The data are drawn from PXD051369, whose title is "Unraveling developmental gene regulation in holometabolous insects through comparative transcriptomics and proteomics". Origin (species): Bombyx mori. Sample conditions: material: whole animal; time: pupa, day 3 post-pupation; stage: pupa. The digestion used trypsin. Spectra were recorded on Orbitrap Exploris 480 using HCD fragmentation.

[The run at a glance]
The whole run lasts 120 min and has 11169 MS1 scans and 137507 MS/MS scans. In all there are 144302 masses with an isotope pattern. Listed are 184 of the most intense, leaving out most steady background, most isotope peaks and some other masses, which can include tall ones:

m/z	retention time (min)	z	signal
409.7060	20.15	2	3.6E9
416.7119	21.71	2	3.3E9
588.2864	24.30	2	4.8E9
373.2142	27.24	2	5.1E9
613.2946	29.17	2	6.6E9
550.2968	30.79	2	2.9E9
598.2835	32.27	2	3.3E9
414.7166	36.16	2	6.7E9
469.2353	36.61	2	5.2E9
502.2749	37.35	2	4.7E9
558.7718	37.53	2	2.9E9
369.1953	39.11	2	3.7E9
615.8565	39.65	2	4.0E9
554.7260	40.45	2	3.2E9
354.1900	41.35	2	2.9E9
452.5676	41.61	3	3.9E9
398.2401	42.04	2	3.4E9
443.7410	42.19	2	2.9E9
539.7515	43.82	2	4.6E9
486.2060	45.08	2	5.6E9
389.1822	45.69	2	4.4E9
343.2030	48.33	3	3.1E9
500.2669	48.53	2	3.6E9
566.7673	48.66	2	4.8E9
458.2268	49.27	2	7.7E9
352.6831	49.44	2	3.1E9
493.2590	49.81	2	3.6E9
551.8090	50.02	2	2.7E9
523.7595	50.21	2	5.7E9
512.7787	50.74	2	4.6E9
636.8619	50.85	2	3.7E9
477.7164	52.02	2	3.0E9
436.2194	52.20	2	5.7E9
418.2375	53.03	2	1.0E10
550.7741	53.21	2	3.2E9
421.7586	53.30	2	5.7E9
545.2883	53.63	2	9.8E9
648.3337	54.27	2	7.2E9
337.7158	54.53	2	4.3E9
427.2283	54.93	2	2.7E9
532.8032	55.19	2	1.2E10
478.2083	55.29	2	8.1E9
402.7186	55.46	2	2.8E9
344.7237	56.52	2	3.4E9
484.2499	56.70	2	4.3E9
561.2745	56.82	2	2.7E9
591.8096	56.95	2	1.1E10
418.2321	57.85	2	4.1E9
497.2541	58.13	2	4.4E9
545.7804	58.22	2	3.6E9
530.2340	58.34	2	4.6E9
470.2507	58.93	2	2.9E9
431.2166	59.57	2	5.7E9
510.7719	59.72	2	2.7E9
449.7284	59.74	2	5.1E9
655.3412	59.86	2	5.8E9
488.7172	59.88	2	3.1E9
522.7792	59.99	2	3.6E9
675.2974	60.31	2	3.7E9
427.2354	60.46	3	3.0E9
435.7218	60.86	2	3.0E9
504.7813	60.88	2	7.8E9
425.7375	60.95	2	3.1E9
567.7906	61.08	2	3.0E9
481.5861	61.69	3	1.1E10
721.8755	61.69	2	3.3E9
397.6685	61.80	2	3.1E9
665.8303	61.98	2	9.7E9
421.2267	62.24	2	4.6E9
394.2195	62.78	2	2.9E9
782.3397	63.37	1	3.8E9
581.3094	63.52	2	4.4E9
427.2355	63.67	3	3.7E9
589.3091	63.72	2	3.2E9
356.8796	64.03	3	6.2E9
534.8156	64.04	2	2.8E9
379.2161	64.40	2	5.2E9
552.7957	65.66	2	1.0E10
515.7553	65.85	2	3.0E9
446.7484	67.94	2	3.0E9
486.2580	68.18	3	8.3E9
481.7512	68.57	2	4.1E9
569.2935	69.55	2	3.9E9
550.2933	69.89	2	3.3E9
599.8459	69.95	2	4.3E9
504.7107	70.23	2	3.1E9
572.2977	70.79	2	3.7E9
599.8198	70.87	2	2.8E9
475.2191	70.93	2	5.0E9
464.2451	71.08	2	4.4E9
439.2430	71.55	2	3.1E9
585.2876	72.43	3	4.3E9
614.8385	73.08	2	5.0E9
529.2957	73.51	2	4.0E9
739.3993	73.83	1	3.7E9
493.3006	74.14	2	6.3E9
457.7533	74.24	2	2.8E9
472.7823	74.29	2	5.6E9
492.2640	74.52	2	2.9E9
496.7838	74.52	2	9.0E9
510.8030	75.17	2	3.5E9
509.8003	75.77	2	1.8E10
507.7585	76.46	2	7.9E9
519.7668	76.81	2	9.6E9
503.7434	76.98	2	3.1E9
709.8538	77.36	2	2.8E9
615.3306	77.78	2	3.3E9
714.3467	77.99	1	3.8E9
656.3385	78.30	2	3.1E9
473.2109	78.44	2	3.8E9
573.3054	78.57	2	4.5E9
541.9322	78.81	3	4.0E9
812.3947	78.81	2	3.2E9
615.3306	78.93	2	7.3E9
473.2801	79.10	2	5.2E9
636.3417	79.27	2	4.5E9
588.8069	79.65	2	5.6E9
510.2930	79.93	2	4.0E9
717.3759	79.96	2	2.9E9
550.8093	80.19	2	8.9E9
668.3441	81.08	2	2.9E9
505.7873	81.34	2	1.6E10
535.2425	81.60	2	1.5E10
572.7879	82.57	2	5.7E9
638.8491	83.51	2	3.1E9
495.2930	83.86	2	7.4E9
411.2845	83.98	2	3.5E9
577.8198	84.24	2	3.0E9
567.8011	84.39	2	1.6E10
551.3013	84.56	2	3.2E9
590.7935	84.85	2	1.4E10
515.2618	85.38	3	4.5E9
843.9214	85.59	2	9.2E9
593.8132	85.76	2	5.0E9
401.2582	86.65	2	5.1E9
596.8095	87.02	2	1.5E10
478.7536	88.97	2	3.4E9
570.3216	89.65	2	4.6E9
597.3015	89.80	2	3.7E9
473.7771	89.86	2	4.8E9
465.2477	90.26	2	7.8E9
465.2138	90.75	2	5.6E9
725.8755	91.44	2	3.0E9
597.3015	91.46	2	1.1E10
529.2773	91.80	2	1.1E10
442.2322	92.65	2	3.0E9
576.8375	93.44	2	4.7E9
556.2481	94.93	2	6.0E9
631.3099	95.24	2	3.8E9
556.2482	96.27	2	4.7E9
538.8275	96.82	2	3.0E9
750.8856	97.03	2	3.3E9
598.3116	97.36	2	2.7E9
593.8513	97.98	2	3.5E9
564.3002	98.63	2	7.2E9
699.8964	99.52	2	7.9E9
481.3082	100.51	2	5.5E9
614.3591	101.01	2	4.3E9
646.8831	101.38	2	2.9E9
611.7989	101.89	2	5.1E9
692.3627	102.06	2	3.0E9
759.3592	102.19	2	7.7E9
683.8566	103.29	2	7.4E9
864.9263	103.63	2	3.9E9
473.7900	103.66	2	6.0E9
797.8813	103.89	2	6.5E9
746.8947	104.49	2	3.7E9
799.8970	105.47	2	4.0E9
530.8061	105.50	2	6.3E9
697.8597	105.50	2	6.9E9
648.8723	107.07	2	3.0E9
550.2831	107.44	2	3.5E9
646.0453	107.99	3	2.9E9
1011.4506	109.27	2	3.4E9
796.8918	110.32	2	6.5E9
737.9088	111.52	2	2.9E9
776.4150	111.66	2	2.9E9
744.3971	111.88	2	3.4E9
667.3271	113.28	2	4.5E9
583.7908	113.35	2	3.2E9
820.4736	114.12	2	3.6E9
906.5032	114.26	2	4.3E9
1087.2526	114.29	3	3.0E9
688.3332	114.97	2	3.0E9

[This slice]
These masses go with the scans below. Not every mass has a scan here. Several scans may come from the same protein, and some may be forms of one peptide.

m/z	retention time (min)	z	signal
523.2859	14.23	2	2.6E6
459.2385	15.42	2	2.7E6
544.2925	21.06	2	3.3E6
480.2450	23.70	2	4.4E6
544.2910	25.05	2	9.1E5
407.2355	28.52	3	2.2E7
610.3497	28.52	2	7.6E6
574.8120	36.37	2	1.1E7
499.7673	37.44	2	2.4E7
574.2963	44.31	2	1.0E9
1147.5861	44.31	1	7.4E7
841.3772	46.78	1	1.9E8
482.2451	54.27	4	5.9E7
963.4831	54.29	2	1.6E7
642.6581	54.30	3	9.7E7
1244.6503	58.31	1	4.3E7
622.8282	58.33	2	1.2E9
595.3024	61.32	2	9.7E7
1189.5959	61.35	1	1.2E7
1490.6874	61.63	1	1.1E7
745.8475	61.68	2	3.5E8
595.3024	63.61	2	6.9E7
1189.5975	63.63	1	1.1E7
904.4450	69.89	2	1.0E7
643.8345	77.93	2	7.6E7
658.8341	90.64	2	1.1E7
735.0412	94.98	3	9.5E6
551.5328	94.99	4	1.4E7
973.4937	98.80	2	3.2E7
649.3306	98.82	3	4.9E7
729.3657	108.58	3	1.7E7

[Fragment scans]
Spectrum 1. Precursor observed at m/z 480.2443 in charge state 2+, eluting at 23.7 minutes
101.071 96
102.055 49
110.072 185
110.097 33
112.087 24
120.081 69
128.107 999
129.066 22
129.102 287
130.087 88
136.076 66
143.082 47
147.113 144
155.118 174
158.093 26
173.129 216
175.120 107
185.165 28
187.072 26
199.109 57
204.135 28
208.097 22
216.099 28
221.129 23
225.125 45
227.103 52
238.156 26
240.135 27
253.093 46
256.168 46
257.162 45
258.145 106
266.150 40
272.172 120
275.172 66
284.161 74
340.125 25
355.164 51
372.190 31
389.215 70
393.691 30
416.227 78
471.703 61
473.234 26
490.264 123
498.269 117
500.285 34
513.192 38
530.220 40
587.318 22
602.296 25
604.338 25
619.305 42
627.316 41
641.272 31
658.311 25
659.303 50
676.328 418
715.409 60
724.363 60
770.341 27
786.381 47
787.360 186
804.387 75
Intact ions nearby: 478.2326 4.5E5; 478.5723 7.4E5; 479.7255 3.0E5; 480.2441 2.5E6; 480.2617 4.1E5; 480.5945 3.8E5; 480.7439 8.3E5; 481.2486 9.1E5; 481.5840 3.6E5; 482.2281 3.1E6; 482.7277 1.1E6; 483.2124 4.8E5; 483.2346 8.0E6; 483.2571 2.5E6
Top candidate: [Acetyl]-LQGETNQK (85%); another sequence or form (15%)
Protein: Myosin heavy chain, muscle (A0A8R2LWM4)
Labelled peaks:
m/z 101.07: imm(Q)
m/z 102.06: imm(E)
m/z 128.11: a1
m/z 129.10: y1-18
m/z 130.09: y1-17
m/z 147.11: y1
m/z 187.07: internal GE
m/z 216.10: internal TN
m/z 256.17: a2
m/z 257.16: y2-18
m/z 258.15: y2-17
m/z 266.15: b2-18
m/z 275.17: y2
m/z 284.16: b2
m/z 372.19: y3-17
m/z 389.22: y3
m/z 393.69: y7-18(2+)
m/z 473.23: y4-17
m/z 490.26: y4
m/z 619.31: y5
m/z 658.31: y6-18
m/z 659.30: y6-17
m/z 676.33: y6
m/z 786.38: y7-18
m/z 787.36: y7-17
m/z 804.39: y7

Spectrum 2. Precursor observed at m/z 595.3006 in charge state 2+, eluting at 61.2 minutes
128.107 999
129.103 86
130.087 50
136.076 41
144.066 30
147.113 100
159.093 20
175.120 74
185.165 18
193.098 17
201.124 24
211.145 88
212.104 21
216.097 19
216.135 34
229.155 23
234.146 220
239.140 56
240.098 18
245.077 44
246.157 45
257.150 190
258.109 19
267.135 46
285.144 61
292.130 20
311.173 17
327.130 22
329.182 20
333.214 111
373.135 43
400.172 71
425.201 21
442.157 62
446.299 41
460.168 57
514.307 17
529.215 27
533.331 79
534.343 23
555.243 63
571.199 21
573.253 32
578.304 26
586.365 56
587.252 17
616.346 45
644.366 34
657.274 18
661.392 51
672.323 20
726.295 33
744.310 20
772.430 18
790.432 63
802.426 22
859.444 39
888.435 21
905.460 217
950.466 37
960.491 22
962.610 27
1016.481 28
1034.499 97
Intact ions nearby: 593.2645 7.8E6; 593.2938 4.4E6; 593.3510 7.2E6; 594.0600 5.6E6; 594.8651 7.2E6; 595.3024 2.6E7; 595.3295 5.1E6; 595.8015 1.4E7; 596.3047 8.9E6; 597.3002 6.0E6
Top candidate: [Acetyl]-LEDEQSLVSK (85%); another sequence or form (15%)
Protein: Myosin heavy chain, muscle (A0A8R2LWM4)
Labelled peaks:
m/z 128.11: a1
m/z 129.10: y1-18
m/z 130.09: y1-17
m/z 147.11: y1
m/z 201.12: internal SL
m/z 216.10: internal QS
m/z 216.14: y2-18
m/z 234.15: y2
m/z 240.10: internal EQ-18
m/z 245.08: internal ED
m/z 257.15: a2
m/z 258.11: internal EQ
m/z 267.14: b2-18
m/z 285.14: b2
m/z 311.17: internal QSL-18
m/z 329.18: internal QSL
m/z 333.21: y3
m/z 373.14: internal DEQ
m/z 400.17: b3
m/z 446.30: y4
m/z 460.17: internal DEQS
m/z 529.22: b4
m/z 533.33: y5
m/z 644.37: y6-17
m/z 657.27: b5
m/z 661.39: y6
m/z 726.30: b6-18
m/z 744.31: b6
m/z 790.43: y7
m/z 888.44: y8-17
m/z 905.46: y8
m/z 1034.50: y9

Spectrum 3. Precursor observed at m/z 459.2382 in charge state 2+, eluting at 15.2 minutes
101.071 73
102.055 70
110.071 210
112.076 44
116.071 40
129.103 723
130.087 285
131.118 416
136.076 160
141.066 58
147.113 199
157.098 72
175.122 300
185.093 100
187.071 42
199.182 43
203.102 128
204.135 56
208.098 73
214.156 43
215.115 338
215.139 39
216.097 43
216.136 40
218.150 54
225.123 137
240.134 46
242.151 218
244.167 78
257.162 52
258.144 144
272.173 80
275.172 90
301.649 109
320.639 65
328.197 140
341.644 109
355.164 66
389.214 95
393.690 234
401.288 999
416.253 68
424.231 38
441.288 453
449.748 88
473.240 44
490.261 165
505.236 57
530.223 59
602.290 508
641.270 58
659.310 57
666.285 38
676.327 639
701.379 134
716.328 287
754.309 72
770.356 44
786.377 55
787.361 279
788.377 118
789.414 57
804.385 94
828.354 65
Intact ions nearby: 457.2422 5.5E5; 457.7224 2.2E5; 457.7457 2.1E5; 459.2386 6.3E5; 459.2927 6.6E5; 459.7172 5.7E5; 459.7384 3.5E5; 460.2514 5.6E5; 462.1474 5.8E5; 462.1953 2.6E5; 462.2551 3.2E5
Relative to scan 1, this peptide measures about 42.01 Da lighter. Recurring here: scan 1's y1, y2, y3, y4, y6 and y7. Moved by the same mass: that scan's b2 to 242.15.
Top candidate: LQGETNQK (99%)
Protein: Myosin heavy chain, muscle (A0A8R2LWM4)
Labelled peaks:
m/z 101.07: imm(Q)
m/z 102.06: imm(E)
m/z 129.10: y1-18
m/z 130.09: y1-17
m/z 147.11: y1
m/z 214.16: a2
m/z 225.12: b2-17
m/z 242.15: b2
m/z 257.16: y2-18
m/z 258.14: y2-17
m/z 275.17: y2
m/z 389.21: y3
m/z 393.69: y7-18(2+)
m/z 473.24: y4-17
m/z 490.26: y4
m/z 676.33: y6
m/z 786.38: y7-18
m/z 787.36: y7-17
m/z 804.39: y7

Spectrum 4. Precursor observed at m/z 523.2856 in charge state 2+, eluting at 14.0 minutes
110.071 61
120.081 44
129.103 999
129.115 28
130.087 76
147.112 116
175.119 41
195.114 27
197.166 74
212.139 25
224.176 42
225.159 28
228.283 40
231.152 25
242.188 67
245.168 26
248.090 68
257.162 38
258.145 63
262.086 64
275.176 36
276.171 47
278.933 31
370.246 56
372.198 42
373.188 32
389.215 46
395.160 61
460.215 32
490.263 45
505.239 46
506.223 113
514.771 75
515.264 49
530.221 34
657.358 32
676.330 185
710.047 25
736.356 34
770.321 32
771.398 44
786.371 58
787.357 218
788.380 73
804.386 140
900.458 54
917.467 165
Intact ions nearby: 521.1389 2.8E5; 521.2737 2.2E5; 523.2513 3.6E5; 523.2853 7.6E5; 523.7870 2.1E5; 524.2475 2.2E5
Relative to scan 3, the neutral mass is about 128.09 Da heavier. The peaks in common include that scan's y1, y2, y3, y4, y6 and y7. Shifted by that mass: that scan's b2 to 370.25 (b3 here).
Top candidate: KLQGETNQK (99%)
Protein: Myosin heavy chain, muscle (A0A8R2LWM4)
Labelled peaks:
m/z 129.10: y1-18
m/z 130.09: y1-17
m/z 147.11: y1
m/z 224.18: b2-18
m/z 225.16: b2-17
m/z 242.19: b2
m/z 257.16: y2-18
m/z 258.15: y2-17
m/z 275.18: y2
m/z 370.25: b3
m/z 389.22: y3
m/z 490.26: y4
m/z 514.77: precursor-17(2+)
m/z 657.36: b6
m/z 676.33: y6
m/z 771.40: b7
m/z 786.37: y7-18
m/z 787.36: y7-17
m/z 804.39: y7
m/z 900.46: y8-17
m/z 917.47: y8

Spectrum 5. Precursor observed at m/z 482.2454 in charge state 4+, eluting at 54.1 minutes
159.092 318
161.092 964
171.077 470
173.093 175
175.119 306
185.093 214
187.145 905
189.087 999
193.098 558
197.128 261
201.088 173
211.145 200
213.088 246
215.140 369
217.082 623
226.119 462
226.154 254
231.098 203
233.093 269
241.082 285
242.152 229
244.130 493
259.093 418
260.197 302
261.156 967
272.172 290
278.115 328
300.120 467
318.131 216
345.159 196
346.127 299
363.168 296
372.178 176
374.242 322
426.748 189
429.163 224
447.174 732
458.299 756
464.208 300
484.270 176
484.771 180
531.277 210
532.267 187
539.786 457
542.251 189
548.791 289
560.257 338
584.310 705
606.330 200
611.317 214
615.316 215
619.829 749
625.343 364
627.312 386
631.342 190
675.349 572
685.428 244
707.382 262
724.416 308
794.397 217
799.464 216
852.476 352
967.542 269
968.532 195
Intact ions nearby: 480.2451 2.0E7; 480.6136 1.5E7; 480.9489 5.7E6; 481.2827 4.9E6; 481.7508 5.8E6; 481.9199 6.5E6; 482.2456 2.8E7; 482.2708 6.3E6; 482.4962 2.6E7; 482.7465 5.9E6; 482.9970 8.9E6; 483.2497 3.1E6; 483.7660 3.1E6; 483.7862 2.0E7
Top candidate: TSEELQAAEDKVNHLNK (99%)
Protein: Myosin heavy chain, muscle (A0A8R2LWM4)
Labelled peaks:
m/z 161.09: a2
m/z 171.08: b2-18
m/z 173.09: internal AE-28
m/z 189.09: b2
m/z 201.09: internal AE
m/z 217.08: internal SE
m/z 231.10: internal EE-28
m/z 241.08: internal EE-18
m/z 242.15: internal LQ
m/z 244.13: y2-17
m/z 259.09: internal EE
m/z 261.16: y2
m/z 300.12: b3-18
m/z 318.13: b3
m/z 346.13: internal SEE
m/z 372.18: internal EEL
m/z 374.24: y3
m/z 429.16: b4-18
m/z 447.17: b4
m/z 484.27: y8(2+)
m/z 484.77: y8(2+) isotope
m/z 539.79: y9-18(2+)
m/z 542.25: b5-18
m/z 548.79: y9(2+)
m/z 560.26: b5
m/z 584.31: y10(2+)
m/z 611.32: y11-17(2+)
m/z 619.83: y11(2+)
m/z 625.34: y5
m/z 675.35: y12-17(2+)
m/z 707.38: y6-17
m/z 724.42: y6
m/z 967.54: y8

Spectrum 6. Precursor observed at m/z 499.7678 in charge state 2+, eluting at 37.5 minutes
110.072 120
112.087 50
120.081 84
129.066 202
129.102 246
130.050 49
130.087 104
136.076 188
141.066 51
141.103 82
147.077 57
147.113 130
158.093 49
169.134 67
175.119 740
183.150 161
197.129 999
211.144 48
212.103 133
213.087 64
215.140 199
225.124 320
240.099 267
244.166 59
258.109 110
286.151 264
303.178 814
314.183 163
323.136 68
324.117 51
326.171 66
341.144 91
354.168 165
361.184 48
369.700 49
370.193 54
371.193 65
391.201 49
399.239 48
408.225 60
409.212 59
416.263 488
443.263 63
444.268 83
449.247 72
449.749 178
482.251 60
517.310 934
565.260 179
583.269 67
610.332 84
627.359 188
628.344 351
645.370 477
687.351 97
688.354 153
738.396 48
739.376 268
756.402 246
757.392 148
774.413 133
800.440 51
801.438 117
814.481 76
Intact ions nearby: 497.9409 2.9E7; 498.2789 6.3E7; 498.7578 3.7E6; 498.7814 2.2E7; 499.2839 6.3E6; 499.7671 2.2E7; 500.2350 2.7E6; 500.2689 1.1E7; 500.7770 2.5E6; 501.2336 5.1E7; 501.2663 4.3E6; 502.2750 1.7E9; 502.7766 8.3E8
Top candidate: ELE[Dehydrated]QTIQR (60%); E[Dehydrated]LEQTIQR (30%)
Localization is not certain.
Protein: Myosin heavy chain, muscle (A0A8R2LWM4)
Labelled peaks (top candidate):
m/z 112.09: imm(R-17)
m/z 158.09: y1-17
m/z 175.12: y1
m/z 212.10: internal E[Dehydrated]Q-28
m/z 215.14: a2
m/z 225.12: b2-18
m/z 240.10: internal E[Dehydrated]Q
m/z 286.15: y2-17
m/z 303.18: y2
m/z 314.18: y5-18(2+)
m/z 323.14: internal E[Dehydrated]QT-18
m/z 326.17: a3
m/z 341.14: internal E[Dehydrated]QT
m/z 354.17: b3
m/z 369.70: y6-18(2+)
m/z 370.19: y6-17(2+)
m/z 399.24: y3-17
m/z 416.26: y3
m/z 517.31: y4
m/z 565.26: b5-18
m/z 583.27: b5
m/z 627.36: y5-18
m/z 628.34: y5-17
m/z 645.37: y5
m/z 738.40: y6-18
m/z 739.38: y6-17
m/z 756.40: y6

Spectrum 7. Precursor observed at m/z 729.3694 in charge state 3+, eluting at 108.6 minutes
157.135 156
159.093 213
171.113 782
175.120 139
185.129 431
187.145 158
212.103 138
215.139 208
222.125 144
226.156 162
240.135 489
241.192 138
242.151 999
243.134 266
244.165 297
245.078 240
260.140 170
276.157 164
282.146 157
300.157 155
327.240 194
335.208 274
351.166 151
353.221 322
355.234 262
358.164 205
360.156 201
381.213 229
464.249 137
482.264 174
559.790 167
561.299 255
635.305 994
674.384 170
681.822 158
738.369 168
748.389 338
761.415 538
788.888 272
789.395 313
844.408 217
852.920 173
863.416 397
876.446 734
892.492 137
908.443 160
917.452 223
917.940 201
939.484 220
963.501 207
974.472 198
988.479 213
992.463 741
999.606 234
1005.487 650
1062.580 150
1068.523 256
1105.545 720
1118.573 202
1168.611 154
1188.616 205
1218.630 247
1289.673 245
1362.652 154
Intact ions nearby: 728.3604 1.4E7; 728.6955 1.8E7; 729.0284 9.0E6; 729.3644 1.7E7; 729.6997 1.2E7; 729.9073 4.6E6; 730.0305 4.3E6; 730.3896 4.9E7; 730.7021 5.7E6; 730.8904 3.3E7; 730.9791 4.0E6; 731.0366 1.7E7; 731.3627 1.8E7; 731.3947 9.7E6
Top candidate: [Gln->pyro-Glu]-QKLEQTLDELEDSLEREK (99%)
Protein: Myosin heavy chain, muscle (A0A8R2LWM4)
Labelled peaks:
m/z 222.13: b2-18
m/z 240.14: b2
m/z 276.16: y2
m/z 335.21: b3-18
m/z 353.22: b3
m/z 358.16: internal LDE
m/z 381.21: y6(2+)
m/z 464.25: b4-18
m/z 482.26: b4
m/z 559.79: y9(2+)
m/z 561.30: y4
m/z 674.38: y5
m/z 681.82: y11(2+)
m/z 738.37: y12(2+)
m/z 761.42: y6
m/z 788.89: y13(2+)
m/z 789.40: y13(2+) isotope
m/z 844.41: y14-17(2+)
m/z 852.92: y14(2+)
m/z 876.45: y7
m/z 908.44: y15-18(2+)
m/z 917.45: y15(2+)
m/z 939.48: b8
m/z 1005.49: y8
m/z 1068.52: b9
m/z 1118.57: y9
m/z 1362.65: y11

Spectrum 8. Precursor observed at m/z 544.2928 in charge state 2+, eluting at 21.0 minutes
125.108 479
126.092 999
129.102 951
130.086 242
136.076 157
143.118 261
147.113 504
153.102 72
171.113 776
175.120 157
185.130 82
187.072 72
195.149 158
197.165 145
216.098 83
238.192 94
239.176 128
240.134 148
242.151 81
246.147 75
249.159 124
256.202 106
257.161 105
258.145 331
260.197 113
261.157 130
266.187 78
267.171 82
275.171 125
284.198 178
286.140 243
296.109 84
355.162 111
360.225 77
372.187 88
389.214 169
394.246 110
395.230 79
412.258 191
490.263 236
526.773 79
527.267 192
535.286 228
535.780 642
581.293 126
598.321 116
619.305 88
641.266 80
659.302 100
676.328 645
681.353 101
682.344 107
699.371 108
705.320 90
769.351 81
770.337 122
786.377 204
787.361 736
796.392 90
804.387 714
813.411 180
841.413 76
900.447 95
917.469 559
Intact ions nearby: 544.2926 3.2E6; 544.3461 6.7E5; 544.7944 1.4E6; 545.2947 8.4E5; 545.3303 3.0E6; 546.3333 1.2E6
Compared with scan 4, this peptide measures about 42.01 Da heavier. Shared peaks include scan 4's y1, y2, y3, y4, y6, y7 and y8. Moved by the same mass: scan 4's b2 to 284.20, b3 to 412.26, b6 to 699.37, b7 to 813.41.
Top candidate: [Acetyl]-KLQGETNQK (90%)
Protein: Myosin heavy chain, muscle (A0A8R2LWM4)
Labelled peaks:
m/z 129.10: y1-18
m/z 130.09: y1-17
m/z 143.12: a1
m/z 147.11: y1
m/z 171.11: b1
m/z 187.07: internal GE
m/z 216.10: internal TN
m/z 242.15: internal LQ
m/z 256.20: a2
m/z 257.16: y2-18
m/z 258.15: y2-17
m/z 266.19: b2-18
m/z 267.17: b2-17
m/z 275.17: y2
m/z 284.20: b2
m/z 372.19: y3-17
m/z 389.21: y3
m/z 394.25: b3-18
m/z 395.23: b3-17
m/z 412.26: b3
m/z 490.26: y4
m/z 535.29: precursor-18(2+)
m/z 535.78: precursor-17(2+)
m/z 581.29: b5-17
m/z 598.32: b5
m/z 619.31: y5
m/z 659.30: y6-17
m/z 676.33: y6
m/z 681.35: b6-18
m/z 682.34: b6-17
m/z 699.37: b6
m/z 786.38: y7-18
m/z 787.36: y7-17
m/z 796.39: b7-17
m/z 804.39: y7
m/z 813.41: b7
m/z 900.45: y8-17
m/z 917.47: y8

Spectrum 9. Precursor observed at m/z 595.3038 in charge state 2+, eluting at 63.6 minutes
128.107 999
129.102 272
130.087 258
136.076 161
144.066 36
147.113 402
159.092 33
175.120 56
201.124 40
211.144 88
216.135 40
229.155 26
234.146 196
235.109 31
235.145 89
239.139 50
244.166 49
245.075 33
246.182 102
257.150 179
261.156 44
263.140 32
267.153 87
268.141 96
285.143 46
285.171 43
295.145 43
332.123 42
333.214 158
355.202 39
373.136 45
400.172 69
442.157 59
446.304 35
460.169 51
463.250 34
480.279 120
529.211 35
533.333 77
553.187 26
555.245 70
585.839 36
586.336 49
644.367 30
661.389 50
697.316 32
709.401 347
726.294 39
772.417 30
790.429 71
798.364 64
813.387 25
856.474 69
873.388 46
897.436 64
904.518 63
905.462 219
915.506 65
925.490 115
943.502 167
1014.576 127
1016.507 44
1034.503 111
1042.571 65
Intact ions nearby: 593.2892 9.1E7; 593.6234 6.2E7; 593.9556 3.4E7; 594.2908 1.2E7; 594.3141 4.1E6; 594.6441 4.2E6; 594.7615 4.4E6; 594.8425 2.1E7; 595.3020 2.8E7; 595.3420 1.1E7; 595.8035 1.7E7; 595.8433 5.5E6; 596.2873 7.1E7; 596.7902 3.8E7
The same precursor as scan 2, but 2 min later. The peaks in common include that scan's y2, y3, y4, y5, y6, y7, y8 and y9.
Top candidate: [Acetyl]-LEDEQSLVSK (90%)
Protein: Myosin heavy chain, muscle (A0A8R2LWM4)
Labelled peaks:
m/z 128.11: a1
m/z 129.10: y1-18
m/z 130.09: y1-17
m/z 147.11: y1
m/z 201.12: internal SL
m/z 216.14: y2-18
m/z 234.15: y2
m/z 245.08: internal ED
m/z 257.15: a2
m/z 285.14: b2
m/z 333.21: y3
m/z 373.14: internal DEQ
m/z 400.17: b3
m/z 446.30: y4
m/z 460.17: internal DEQS
m/z 529.21: b4
m/z 533.33: y5
m/z 644.37: y6-17
m/z 661.39: y6
m/z 726.29: b6-18
m/z 772.42: y7-18
m/z 790.43: y7
m/z 905.46: y8
m/z 1034.50: y9

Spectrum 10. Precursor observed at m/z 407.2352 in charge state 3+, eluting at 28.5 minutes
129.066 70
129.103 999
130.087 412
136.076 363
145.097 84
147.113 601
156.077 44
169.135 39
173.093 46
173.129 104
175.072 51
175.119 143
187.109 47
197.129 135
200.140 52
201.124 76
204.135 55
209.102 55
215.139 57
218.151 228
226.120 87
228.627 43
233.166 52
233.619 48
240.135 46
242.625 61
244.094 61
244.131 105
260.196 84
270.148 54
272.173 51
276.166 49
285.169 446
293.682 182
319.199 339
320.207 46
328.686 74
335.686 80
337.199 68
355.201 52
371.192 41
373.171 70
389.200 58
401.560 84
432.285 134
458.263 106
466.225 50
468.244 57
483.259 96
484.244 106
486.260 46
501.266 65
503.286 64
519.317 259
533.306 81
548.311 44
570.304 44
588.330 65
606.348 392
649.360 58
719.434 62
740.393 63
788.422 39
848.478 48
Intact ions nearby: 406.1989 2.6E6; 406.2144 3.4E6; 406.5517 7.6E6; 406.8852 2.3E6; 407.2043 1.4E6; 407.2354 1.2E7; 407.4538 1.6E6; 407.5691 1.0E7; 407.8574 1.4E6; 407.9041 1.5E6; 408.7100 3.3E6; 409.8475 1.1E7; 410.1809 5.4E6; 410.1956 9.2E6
Top candidate: KDKEISSLTAK (99%)
Protein: Myosin heavy chain, muscle (A0A8R2LWM4)
Labelled peaks:
m/z 129.10: y1-18
m/z 130.09: y1-17
m/z 145.10: internal TA-28
m/z 147.11: y1
m/z 173.09: internal TA
m/z 175.07: internal SS
m/z 197.13: internal LT-18
m/z 200.14: y2-18
m/z 201.12: y2-17
m/z 215.14: internal LT
m/z 218.15: y2
m/z 226.12: b2-18
m/z 242.63: b4-17(2+)
m/z 244.13: b2
m/z 319.20: y3
m/z 355.20: b3-17
m/z 373.17: internal DKE
m/z 401.56: precursor-17(3+)
m/z 432.29: y4
m/z 458.26: internal KEIS
m/z 483.26: b4-18
m/z 484.24: b4-17
m/z 486.26: internal DKEI
m/z 501.27: b4
m/z 519.32: y5
m/z 588.33: y6-18
m/z 606.35: y6
m/z 719.43: y7
m/z 788.42: b7
m/z 848.48: y8

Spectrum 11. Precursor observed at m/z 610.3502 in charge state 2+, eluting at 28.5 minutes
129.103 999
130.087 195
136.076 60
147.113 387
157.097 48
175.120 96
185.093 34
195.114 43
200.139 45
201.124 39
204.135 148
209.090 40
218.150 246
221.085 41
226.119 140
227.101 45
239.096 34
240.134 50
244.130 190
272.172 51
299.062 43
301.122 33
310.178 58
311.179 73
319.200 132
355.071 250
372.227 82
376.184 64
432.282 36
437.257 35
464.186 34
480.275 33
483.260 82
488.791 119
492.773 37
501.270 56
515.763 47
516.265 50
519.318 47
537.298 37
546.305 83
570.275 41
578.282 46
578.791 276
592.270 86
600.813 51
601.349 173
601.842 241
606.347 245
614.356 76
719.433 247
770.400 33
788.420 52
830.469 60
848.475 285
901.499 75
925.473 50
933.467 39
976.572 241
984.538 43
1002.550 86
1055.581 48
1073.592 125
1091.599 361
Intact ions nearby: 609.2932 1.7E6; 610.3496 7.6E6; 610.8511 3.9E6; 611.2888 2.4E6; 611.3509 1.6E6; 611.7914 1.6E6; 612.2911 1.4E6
The same neutral mass as scan 10, at another charge and at about the same time. The peaks in common include scan 10's y1, y2, y3, y4, y5, y6, y7 and y8.
Top candidate: KDKEISSLTAK (99%)
Protein: Myosin heavy chain, muscle (A0A8R2LWM4)
Labelled peaks:
m/z 129.10: y1-18
m/z 130.09: y1-17
m/z 147.11: y1
m/z 200.14: y2-18
m/z 201.12: y2-17
m/z 218.15: y2
m/z 226.12: b2-18
m/z 227.10: b2-17
m/z 244.13: b2
m/z 319.20: y3
m/z 372.23: b3
m/z 432.28: y4
m/z 480.28: y9-17(2+)
m/z 483.26: b4-18
m/z 488.79: y9(2+)
m/z 492.77: b9-18(2+)
m/z 501.27: b4
m/z 519.32: y5
m/z 537.30: b10(2+)
m/z 546.31: y10(2+)
m/z 601.35: precursor-18(2+)
m/z 601.84: precursor-17(2+)
m/z 606.35: y6
m/z 614.36: b5
m/z 719.43: y7
m/z 770.40: b7-18
m/z 788.42: b7
m/z 830.47: y8-18
m/z 848.48: y8
m/z 901.50: b8
m/z 976.57: y9
m/z 984.54: b9-18
m/z 1002.55: b9
m/z 1055.58: b10-18
m/z 1073.59: b10
m/z 1091.60: y10

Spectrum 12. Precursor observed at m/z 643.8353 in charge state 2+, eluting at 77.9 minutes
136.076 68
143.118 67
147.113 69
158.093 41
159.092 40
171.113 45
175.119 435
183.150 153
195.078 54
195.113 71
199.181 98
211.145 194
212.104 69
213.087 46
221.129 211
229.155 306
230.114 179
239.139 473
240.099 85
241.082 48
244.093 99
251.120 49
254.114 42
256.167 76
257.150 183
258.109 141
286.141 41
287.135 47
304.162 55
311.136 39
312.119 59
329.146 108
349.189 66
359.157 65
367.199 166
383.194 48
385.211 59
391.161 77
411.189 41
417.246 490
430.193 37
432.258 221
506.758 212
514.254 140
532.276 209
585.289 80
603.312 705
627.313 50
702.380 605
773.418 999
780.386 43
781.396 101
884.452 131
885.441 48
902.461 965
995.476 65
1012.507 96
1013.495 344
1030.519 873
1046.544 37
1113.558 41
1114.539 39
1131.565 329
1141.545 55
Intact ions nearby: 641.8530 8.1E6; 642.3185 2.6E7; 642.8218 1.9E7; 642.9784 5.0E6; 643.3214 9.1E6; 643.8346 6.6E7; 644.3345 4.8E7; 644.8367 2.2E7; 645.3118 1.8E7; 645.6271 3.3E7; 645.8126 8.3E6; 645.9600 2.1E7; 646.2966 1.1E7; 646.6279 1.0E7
Top candidate: [Acetyl]-LTQEAVADLER (85%); another sequence or form (15%)
Protein: Myosin heavy chain, muscle (A0A8R2LWM4)
Labelled peaks:
m/z 143.12: internal AV-28
m/z 158.09: y1-17
m/z 171.11: internal AV
m/z 175.12: y1
m/z 212.10: internal TQ-18
m/z 229.16: a2
m/z 230.11: internal TQ
m/z 239.14: b2-18
m/z 240.10: internal QE-18
m/z 257.15: b2
m/z 258.11: internal QE
m/z 286.14: internal VAD
m/z 287.14: y2-17
m/z 304.16: y2
m/z 311.14: internal QEA-18
m/z 329.15: internal QEA
m/z 359.16: internal TQE
m/z 367.20: b3-18
m/z 385.21: b3
m/z 417.25: y3
m/z 430.19: internal TQEA
m/z 506.76: y9-18(2+)
m/z 514.25: b4
m/z 532.28: y4
m/z 585.29: b5
m/z 603.31: y5
m/z 702.38: y6
m/z 773.42: y7
m/z 884.45: y8-18
m/z 885.44: y8-17
m/z 902.46: y8
m/z 1012.51: y9-18
m/z 1013.50: y9-17
m/z 1030.52: y9
m/z 1113.56: y10-18
m/z 1114.54: y10-17
m/z 1131.57: y10

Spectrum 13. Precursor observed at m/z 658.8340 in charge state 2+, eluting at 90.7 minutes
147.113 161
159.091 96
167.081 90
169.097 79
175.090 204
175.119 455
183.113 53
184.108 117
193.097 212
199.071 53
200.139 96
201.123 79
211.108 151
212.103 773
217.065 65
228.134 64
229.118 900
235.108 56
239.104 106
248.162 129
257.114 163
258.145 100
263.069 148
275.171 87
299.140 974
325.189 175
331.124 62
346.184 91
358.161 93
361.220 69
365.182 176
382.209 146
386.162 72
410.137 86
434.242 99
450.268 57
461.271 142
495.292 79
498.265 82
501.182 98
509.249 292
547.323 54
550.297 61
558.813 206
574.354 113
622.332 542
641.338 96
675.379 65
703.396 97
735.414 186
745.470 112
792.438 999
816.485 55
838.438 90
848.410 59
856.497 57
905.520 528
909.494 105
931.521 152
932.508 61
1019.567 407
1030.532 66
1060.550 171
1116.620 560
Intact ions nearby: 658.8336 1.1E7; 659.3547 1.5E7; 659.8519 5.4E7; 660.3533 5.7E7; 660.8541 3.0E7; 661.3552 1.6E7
Top candidate: [Acetyl]-DVEDLELSVQK (70%); another sequence or form (30%)
Protein: Myosin heavy chain, muscle (A0A8R2LWM4), if the peptide is right
Labelled peaks:
m/z 147.11: y1
m/z 229.12: a2
m/z 239.10: b2-18
m/z 257.11: b2
m/z 258.15: y2-17
m/z 275.17: y2
m/z 358.16: a3
m/z 386.16: b3
m/z 461.27: y4
m/z 501.18: b4
m/z 574.35: y5
m/z 703.40: y6
m/z 816.49: y7
m/z 931.52: y8
m/z 1060.55: y9

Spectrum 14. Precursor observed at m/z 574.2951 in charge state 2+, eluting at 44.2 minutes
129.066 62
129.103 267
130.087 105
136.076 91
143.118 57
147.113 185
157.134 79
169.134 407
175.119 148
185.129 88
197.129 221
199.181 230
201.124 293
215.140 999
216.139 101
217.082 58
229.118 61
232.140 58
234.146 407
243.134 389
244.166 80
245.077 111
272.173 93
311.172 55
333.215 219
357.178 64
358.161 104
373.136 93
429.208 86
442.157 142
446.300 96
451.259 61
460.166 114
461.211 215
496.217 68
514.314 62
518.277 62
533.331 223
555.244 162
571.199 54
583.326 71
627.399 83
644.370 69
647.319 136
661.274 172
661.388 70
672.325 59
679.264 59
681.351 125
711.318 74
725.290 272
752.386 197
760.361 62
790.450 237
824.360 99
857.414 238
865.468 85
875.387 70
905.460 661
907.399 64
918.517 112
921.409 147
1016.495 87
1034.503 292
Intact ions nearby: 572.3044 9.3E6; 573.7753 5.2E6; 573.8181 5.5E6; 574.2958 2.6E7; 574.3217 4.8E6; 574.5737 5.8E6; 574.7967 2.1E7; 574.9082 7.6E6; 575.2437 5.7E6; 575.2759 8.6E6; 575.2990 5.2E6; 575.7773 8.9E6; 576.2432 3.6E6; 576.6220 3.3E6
Relative to scan 2, the neutral mass is about 42.01 Da lighter. The peaks in common include scan 2's y1, y2, y3, y4, y5, y6, y8 and y9. Moved by the same mass: scan 2's b2 to 243.13, b3 to 358.16.
Top candidate: LEDEQSLVSK (99%)
Protein: Myosin heavy chain, muscle (A0A8R2LWM4)
Labelled peaks:
m/z 129.10: y1-18
m/z 130.09: y1-17
m/z 147.11: y1
m/z 215.14: a2
m/z 234.15: y2
m/z 243.13: b2
m/z 333.22: y3
m/z 358.16: b3
m/z 373.14: internal DEQ
m/z 446.30: y4
m/z 460.17: internal DEQS
m/z 533.33: y5
m/z 661.39: y6
m/z 905.46: y8
m/z 1016.50: y9-18
m/z 1034.50: y9

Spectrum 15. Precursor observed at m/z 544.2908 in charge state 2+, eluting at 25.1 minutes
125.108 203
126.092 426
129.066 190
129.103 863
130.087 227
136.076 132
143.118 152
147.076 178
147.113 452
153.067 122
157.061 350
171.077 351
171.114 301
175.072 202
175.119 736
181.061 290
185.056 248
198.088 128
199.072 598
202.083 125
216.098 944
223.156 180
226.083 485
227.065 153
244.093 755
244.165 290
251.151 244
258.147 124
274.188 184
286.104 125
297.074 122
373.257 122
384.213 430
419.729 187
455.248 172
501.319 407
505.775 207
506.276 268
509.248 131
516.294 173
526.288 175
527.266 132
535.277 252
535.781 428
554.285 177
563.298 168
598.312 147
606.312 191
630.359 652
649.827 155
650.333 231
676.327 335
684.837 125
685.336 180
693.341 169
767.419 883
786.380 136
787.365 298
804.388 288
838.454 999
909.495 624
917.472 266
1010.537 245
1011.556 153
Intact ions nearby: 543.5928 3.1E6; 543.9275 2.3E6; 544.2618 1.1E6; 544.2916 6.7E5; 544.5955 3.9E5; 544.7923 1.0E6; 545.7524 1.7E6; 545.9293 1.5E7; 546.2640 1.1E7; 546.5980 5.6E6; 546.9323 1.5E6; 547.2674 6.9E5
Same precursor as scan 8, but 4 min later. A modification may sit on another residue here, which would move the fragments between the two sites. The peaks in common include that scan's b5, y1, y6, y7 and y8.
Top candidate: K[Acetyl]LQGETNQK (55%); [Acetyl]-KLQGETNQK (35%)
Localization is not certain.
Protein: Myosin heavy chain, muscle (A0A8R2LWM4)
Labelled peaks (top candidate):
m/z 126.09: imm(K(ac)-17)
m/z 129.10: y1-18
m/z 130.09: y1-17
m/z 143.12: a1
m/z 147.11: y1
m/z 258.15: y2-17
m/z 535.78: precursor-17(2+)
m/z 598.31: b5
m/z 676.33: y6
m/z 786.38: y7-18
m/z 787.37: y7-17
m/z 804.39: y7
m/z 917.47: y8

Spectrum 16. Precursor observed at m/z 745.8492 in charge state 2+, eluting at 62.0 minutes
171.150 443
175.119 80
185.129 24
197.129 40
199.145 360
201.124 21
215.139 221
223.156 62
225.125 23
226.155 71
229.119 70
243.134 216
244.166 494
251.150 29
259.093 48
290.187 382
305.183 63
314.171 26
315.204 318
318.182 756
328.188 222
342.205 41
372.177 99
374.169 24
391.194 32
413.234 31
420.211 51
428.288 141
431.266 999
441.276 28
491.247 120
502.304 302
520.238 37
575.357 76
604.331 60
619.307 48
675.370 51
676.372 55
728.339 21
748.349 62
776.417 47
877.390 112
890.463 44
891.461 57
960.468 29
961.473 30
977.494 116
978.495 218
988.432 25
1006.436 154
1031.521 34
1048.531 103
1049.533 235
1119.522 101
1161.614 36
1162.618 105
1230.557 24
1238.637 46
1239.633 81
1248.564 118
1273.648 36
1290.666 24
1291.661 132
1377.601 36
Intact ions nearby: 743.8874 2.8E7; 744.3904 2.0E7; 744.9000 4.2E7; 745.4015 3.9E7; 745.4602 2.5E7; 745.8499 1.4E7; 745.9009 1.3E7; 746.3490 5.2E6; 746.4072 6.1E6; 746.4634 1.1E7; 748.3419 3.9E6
Top candidate: IEELEEEVESER (99%)
Protein: Myosin heavy chain, muscle (A0A8R2LWM4)
Labelled peaks:
m/z 175.12: y1
m/z 215.14: a2
m/z 225.13: b2-18
m/z 243.13: b2
m/z 372.18: b3
m/z 374.17: y3-17
m/z 391.19: y3
m/z 520.24: y4
m/z 619.31: y5
m/z 748.35: y6
m/z 877.39: y7
m/z 988.43: y8-18
m/z 1006.44: y8
m/z 1119.52: y9
m/z 1230.56: y10-18
m/z 1248.56: y10
m/z 1377.60: y11
Likely interfering peptide: VVELASNTAIADSAK/2 at m/z 744.90, with b2 199.15, y3 305.18, b3 328.19, y4 420.21, y5 491.25, y6 604.33, y7 675.37, y8 776.42, y9 890.46, y10 977.49, y11 1048.53, y12 1161.61

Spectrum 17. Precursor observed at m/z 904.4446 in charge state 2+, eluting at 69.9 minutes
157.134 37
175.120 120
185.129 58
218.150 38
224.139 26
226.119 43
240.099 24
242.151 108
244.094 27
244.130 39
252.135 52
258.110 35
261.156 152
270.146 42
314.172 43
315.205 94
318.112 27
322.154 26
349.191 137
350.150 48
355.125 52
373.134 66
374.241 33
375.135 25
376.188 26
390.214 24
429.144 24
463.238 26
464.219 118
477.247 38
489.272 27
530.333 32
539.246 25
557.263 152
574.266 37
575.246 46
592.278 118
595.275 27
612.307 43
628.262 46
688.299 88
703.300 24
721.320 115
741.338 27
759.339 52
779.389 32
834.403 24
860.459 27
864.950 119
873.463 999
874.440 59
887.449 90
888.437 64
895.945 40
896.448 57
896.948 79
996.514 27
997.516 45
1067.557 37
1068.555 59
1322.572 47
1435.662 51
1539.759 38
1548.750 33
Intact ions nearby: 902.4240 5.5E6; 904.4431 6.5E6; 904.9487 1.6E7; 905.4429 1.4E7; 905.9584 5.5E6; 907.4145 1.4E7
Top candidate: [Acetyl]-NLNDEIAHQDELINK (40%); another sequence or form (60%)
Protein: Myosin heavy chain, muscle (A0A8R2LWM4), if the peptide is right
Labelled peaks:
m/z 242.15: a2
m/z 244.13: y2-17
m/z 252.14: b2-18
m/z 261.16: y2
m/z 270.15: b2
m/z 374.24: y3
m/z 539.25: b9(2+)
m/z 628.26: b5
m/z 741.34: b6
m/z 895.95: precursor-17(2+)
m/z 896.45: precursor-17(2+) isotope
m/z 896.95: precursor-17(2+) 2nd isotope
m/z 996.51: y8
m/z 1067.56: y9

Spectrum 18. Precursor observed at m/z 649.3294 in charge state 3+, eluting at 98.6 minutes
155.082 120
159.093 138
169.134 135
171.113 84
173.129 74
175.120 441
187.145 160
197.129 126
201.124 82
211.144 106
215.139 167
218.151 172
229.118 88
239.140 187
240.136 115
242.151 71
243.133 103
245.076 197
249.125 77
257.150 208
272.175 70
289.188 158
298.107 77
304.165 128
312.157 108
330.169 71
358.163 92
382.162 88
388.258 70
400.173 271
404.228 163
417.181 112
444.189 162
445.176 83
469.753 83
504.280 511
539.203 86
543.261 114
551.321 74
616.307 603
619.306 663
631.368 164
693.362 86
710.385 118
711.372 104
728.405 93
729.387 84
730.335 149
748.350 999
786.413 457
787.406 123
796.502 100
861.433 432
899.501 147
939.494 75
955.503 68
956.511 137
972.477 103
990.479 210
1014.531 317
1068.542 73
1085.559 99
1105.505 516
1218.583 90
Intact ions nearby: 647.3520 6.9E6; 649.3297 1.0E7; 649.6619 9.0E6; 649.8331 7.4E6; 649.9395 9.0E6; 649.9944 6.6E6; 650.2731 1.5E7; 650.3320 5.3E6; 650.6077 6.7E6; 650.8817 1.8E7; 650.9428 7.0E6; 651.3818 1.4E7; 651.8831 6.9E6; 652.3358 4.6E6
Top candidate: QKLEQTLDELEDSLER (99%)
Protein: Myosin heavy chain, muscle (A0A8R2LWM4)
Labelled peaks:
m/z 173.13: internal SL-28
m/z 175.12: y1
m/z 187.15: internal TL-28
m/z 197.13: internal TL-18
m/z 201.12: internal SL
m/z 215.14: internal TL
m/z 229.12: internal LD
m/z 240.14: b2-17
m/z 243.13: internal LE
m/z 245.08: internal DE
m/z 304.17: y2
m/z 312.16: internal TLD-18
m/z 330.17: internal TLD
m/z 358.16: internal LDE
m/z 469.75: b8-18(2+)
m/z 504.28: y4
m/z 619.31: y5
m/z 710.39: b6-18
m/z 711.37: b6-17
m/z 730.34: y6-18
m/z 748.35: y6
m/z 861.43: y7
m/z 956.51: b8
m/z 990.48: y8
m/z 1085.56: b9
m/z 1105.51: y9
m/z 1218.58: y10

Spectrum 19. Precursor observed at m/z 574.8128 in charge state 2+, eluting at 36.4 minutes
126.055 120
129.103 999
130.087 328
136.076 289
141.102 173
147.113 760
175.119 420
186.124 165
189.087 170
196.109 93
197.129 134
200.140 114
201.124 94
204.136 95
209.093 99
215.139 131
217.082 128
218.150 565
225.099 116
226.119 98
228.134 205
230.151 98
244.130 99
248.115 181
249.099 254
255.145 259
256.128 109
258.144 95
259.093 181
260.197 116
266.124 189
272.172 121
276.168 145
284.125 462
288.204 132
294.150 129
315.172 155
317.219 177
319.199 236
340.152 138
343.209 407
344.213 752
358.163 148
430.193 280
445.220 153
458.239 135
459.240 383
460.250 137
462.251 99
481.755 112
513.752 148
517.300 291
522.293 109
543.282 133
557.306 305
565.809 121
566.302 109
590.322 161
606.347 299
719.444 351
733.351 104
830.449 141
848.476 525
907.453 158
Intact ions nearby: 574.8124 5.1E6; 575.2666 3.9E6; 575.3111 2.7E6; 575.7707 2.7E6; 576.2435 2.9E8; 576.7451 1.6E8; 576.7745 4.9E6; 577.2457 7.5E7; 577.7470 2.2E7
Against scan 10, the neutral mass is about 71.07 Da lighter. The peaks in common include scan 10's y1, y2, y3, y6 and y8. Moved by the same mass: scan 10's b4 to 430.19 (b3 here).
Top candidate: DK[Carbamidomethyl]EISSLTAK (55%); [Carbamidomethyl]-DKEISSLTAK (20%); another sequence or form (25%)
Localization is not certain.
Protein: Myosin heavy chain, muscle (A0A8R2LWM4), if the peptide is right
Labelled peaks (top candidate):
m/z 129.10: y1-18
m/z 130.09: y1-17
m/z 147.11: y1
m/z 200.14: y2-18
m/z 201.12: y2-17
m/z 218.15: y2
m/z 284.13: b2-17
m/z 319.20: y3
m/z 430.19: b3
m/z 517.30: y9(2+)
m/z 543.28: b4
m/z 565.81: precursor-18(2+)
m/z 566.30: precursor-17(2+)
m/z 606.35: y6
m/z 848.48: y8

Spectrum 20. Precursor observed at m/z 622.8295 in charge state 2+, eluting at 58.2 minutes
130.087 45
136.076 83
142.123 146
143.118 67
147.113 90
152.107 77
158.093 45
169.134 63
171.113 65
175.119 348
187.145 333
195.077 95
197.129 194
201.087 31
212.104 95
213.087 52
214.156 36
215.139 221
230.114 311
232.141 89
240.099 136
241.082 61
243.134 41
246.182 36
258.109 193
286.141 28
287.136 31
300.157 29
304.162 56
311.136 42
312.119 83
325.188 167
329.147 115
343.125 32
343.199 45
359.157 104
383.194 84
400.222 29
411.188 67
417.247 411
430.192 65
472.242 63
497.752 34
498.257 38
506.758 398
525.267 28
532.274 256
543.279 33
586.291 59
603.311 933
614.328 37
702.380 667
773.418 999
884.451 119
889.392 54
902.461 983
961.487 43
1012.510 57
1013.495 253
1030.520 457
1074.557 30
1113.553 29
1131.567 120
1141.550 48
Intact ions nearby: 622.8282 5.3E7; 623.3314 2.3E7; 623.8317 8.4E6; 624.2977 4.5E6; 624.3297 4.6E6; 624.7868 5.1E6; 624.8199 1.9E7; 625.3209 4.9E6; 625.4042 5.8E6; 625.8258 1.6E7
Compared with scan 12, this peptide measures about 42.01 Da lighter. Recurring here: scan 12's y3, y4, y5, y6, y7, y8, y9 and y10. Moved by the same mass: scan 12's b2 to 215.14, b3 to 343.20, b4 to 472.24, b5 to 543.28.
Top candidate: LTQEAVADLER (99%)
Protein: Myosin heavy chain, muscle (A0A8R2LWM4)
Labelled peaks:
m/z 143.12: internal AV-28
m/z 158.09: y1-17
m/z 171.11: internal AV
m/z 175.12: y1
m/z 187.15: a2
m/z 197.13: b2-18
m/z 201.09: internal EA
m/z 212.10: internal TQ-18
m/z 215.14: b2
m/z 230.11: internal TQ
m/z 240.10: internal QE-18
m/z 243.13: internal LE
m/z 258.11: internal QE
m/z 286.14: internal VAD
m/z 287.14: y2-17
m/z 300.16: internal EAV
m/z 304.16: y2
m/z 311.14: internal QEA-18
m/z 325.19: b3-18
m/z 329.15: internal QEA
m/z 343.20: b3
m/z 359.16: internal TQE
m/z 400.22: y3-17
m/z 417.25: y3
m/z 430.19: internal TQEA
m/z 472.24: b4
m/z 506.76: y9-18(2+)
m/z 525.27: b5-18
m/z 532.27: y4
m/z 543.28: b5
m/z 586.29: y5-17
m/z 603.31: y5
m/z 702.38: y6
m/z 773.42: y7
m/z 884.45: y8-18
m/z 902.46: y8
m/z 1012.51: y9-18
m/z 1013.50: y9-17
m/z 1030.52: y9
m/z 1113.55: y10-18
m/z 1131.57: y10

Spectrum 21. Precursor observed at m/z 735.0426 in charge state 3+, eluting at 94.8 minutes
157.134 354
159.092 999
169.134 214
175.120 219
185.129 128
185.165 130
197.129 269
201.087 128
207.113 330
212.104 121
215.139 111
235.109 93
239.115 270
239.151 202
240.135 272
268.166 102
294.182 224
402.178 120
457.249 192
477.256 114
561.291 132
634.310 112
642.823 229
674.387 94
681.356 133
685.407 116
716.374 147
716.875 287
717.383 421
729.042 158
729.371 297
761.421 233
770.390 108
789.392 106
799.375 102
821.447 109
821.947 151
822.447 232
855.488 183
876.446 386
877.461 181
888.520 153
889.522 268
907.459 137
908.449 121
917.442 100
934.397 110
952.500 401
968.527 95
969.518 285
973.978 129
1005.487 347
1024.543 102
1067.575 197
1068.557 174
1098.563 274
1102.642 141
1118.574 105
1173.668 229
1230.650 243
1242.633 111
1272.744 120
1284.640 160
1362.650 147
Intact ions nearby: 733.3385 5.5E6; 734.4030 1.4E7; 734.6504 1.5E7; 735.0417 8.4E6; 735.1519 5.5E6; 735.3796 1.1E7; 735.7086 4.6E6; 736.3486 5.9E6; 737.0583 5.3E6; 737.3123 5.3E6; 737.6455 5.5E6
Relative to scan 7, the neutral mass is about 17.02 Da heavier. Recurring here: scan 7's y5, y6, y7, y8, y9, y11 and y15(2+).
Top candidate: QKLEQTLDELEDSLEREK (99%)
Protein: Myosin heavy chain, muscle (A0A8R2LWM4)
Labelled peaks:
m/z 239.15: b2-18
m/z 240.14: b2-17
m/z 674.39: y5
m/z 729.04: precursor-18(3+)
m/z 729.37: precursor-17(3+)
m/z 761.42: y6
m/z 876.45: y7
m/z 908.45: y15-18(2+)
m/z 917.44: y15(2+)
m/z 973.98: y16(2+)
m/z 1005.49: y8
m/z 1118.57: y9
m/z 1362.65: y11

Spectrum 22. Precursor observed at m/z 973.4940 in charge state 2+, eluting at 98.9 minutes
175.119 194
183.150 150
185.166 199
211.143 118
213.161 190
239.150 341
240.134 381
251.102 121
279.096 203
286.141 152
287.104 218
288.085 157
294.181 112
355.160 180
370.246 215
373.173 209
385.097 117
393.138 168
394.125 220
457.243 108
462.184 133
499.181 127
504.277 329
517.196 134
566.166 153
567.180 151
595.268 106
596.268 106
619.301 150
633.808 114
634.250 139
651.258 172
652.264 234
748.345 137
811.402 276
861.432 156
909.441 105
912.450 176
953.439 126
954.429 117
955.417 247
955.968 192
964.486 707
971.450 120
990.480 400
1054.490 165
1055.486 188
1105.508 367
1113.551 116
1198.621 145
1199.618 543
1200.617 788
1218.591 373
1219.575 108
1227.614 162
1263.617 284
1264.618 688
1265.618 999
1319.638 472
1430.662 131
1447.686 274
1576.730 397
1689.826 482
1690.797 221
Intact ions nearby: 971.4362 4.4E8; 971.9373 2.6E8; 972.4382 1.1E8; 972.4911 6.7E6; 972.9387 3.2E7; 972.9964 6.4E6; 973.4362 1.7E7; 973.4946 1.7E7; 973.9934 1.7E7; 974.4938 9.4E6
The same neutral mass as scan 18, at another charge and at about the same time. Recurring here: scan 18's y1, y4, y5, y6, y7, y8, y9 and y10.
Top candidate: QKLEQTLDELEDSLER (99%)
Protein: Myosin heavy chain, muscle (A0A8R2LWM4)
Labelled peaks:
m/z 175.12: y1
m/z 239.15: b2-18
m/z 240.13: b2-17
m/z 370.25: b3
m/z 504.28: y4
m/z 619.30: y5
m/z 748.35: y6
m/z 861.43: y7
m/z 964.49: precursor-18(2+)
m/z 990.48: y8
m/z 1105.51: y9
m/z 1198.62: b10
m/z 1218.59: y10
m/z 1319.64: y11
m/z 1430.66: y12-17
m/z 1447.69: y12
m/z 1576.73: y13
m/z 1689.83: y14

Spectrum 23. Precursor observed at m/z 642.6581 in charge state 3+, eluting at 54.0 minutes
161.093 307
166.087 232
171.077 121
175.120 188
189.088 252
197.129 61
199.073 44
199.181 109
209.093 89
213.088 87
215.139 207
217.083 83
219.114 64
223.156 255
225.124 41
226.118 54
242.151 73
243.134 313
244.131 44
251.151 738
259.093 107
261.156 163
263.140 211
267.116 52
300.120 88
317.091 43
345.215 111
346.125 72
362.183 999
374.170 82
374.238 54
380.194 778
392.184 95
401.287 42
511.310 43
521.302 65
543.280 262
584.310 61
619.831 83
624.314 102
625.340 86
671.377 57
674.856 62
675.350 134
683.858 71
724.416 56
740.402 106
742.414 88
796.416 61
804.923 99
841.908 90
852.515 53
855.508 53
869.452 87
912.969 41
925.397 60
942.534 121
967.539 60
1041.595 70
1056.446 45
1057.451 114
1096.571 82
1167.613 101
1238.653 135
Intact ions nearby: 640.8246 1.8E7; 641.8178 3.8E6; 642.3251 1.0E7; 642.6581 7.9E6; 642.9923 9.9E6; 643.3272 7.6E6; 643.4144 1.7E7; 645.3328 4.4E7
The same neutral mass as scan 5, at another charge and at about the same time. The peaks in common include that scan's b2, y2, y3, y5, y6, y8, y10(2+) and y11(2+).
Top candidate: TSEELQAAEDKVNHLNK (99%)
Protein: Myosin heavy chain, muscle (A0A8R2LWM4)
Labelled peaks:
m/z 161.09: a2
m/z 171.08: b2-18
m/z 189.09: b2
m/z 244.13: y2-17
m/z 261.16: y2
m/z 300.12: b3-18
m/z 346.13: internal SEE
m/z 374.24: y3
m/z 584.31: y10(2+)
m/z 619.83: y11(2+)
m/z 625.34: y5
m/z 674.86: y12-18(2+)
m/z 675.35: y12-17(2+)
m/z 683.86: y12(2+)
m/z 724.42: y6
m/z 740.40: y13(2+)
m/z 796.42: y14-17(2+)
m/z 804.92: y14(2+)
m/z 852.52: y7
m/z 869.45: y15(2+)
m/z 912.97: y16(2+)
m/z 967.54: y8
m/z 1056.45: b10-18
m/z 1057.45: b10-17
m/z 1096.57: y9
m/z 1167.61: y10
m/z 1238.65: y11
Likely interfering peptide: LEVSLAKPPSDK/2 at m/z 642.37, with b2 243.13, y5 543.28, y6 671.38, y7 742.41, y9 942.53, y10 1041.60

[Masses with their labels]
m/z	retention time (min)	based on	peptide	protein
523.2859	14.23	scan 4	KLQGETNQK	Myosin heavy chain, muscle (A0A8R2LWM4)
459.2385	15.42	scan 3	LQGETNQK	Myosin heavy chain, muscle (A0A8R2LWM4)
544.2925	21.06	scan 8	[Acetyl]-KLQGETNQK	Myosin heavy chain, muscle (A0A8R2LWM4)
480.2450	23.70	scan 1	[Acetyl]-LQGETNQK	Myosin heavy chain, muscle (A0A8R2LWM4)
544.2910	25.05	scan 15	K[Acetyl]LQGETNQK (site uncertain)	Myosin heavy chain, muscle (A0A8R2LWM4)
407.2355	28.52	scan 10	KDKEISSLTAK	Myosin heavy chain, muscle (A0A8R2LWM4)
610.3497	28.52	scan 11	KDKEISSLTAK	Myosin heavy chain, muscle (A0A8R2LWM4)
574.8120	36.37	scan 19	DK[Carbamidomethyl]EISSLTAK (uncertain)	Myosin heavy chain, muscle (A0A8R2LWM4), if the peptide is right
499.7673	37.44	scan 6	ELE[Dehydrated]QTIQR (site uncertain)	Myosin heavy chain, muscle (A0A8R2LWM4)
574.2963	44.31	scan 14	LEDEQSLVSK	Myosin heavy chain, muscle (A0A8R2LWM4)
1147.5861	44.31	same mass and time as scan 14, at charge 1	LEDEQSLVSK	Myosin heavy chain, muscle (A0A8R2LWM4)
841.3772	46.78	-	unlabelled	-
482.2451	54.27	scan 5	TSEELQAAEDKVNHLNK	Myosin heavy chain, muscle (A0A8R2LWM4)
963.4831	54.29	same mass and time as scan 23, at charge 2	TSEELQAAEDKVNHLNK	Myosin heavy chain, muscle (A0A8R2LWM4)
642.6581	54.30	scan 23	TSEELQAAEDKVNHLNK	Myosin heavy chain, muscle (A0A8R2LWM4)
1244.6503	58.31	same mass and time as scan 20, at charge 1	LTQEAVADLER	Myosin heavy chain, muscle (A0A8R2LWM4)
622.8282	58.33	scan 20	LTQEAVADLER	Myosin heavy chain, muscle (A0A8R2LWM4)
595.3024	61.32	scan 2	[Acetyl]-LEDEQSLVSK	Myosin heavy chain, muscle (A0A8R2LWM4)
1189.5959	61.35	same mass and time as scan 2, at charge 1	[Acetyl]-LEDEQSLVSK	Myosin heavy chain, muscle (A0A8R2LWM4)
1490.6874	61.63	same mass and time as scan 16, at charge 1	IEELEEEVESER	Myosin heavy chain, muscle (A0A8R2LWM4)
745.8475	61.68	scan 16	IEELEEEVESER	Myosin heavy chain, muscle (A0A8R2LWM4)
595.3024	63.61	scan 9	[Acetyl]-LEDEQSLVSK	Myosin heavy chain, muscle (A0A8R2LWM4)
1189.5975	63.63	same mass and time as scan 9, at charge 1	[Acetyl]-LEDEQSLVSK	Myosin heavy chain, muscle (A0A8R2LWM4)
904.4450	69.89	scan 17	[Acetyl]-NLNDEIAHQDELINK (only a guess)	Myosin heavy chain, muscle (A0A8R2LWM4), if the peptide is right
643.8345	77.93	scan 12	[Acetyl]-LTQEAVADLER	Myosin heavy chain, muscle (A0A8R2LWM4)
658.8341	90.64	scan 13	[Acetyl]-DVEDLELSVQK (uncertain)	Myosin heavy chain, muscle (A0A8R2LWM4), if the peptide is right
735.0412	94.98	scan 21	QKLEQTLDELEDSLEREK	Myosin heavy chain, muscle (A0A8R2LWM4)
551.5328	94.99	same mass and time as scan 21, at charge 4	QKLEQTLDELEDSLEREK	Myosin heavy chain, muscle (A0A8R2LWM4)
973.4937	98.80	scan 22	QKLEQTLDELEDSLER	Myosin heavy chain, muscle (A0A8R2LWM4)
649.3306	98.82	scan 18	QKLEQTLDELEDSLER	Myosin heavy chain, muscle (A0A8R2LWM4)
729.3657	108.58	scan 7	[Gln->pyro-Glu]-QKLEQTLDELEDSLEREK	Myosin heavy chain, muscle (A0A8R2LWM4)

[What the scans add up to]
- Scans 1, 2, 3, 4, 5, 6, 7, 8, 9, 10, 11, 12, 14, 15, 16, 18, 20, 21, 22 and 23: 10 peptides of Myosin heavy chain, muscle (A0A8R2LWM4). These scans cover residues 1000-1025, 1028-1045, 1064-1074, 1078-1106 and 1118-1129 of its 1965 residues. Scans 13, 17 and 19 may belong here too.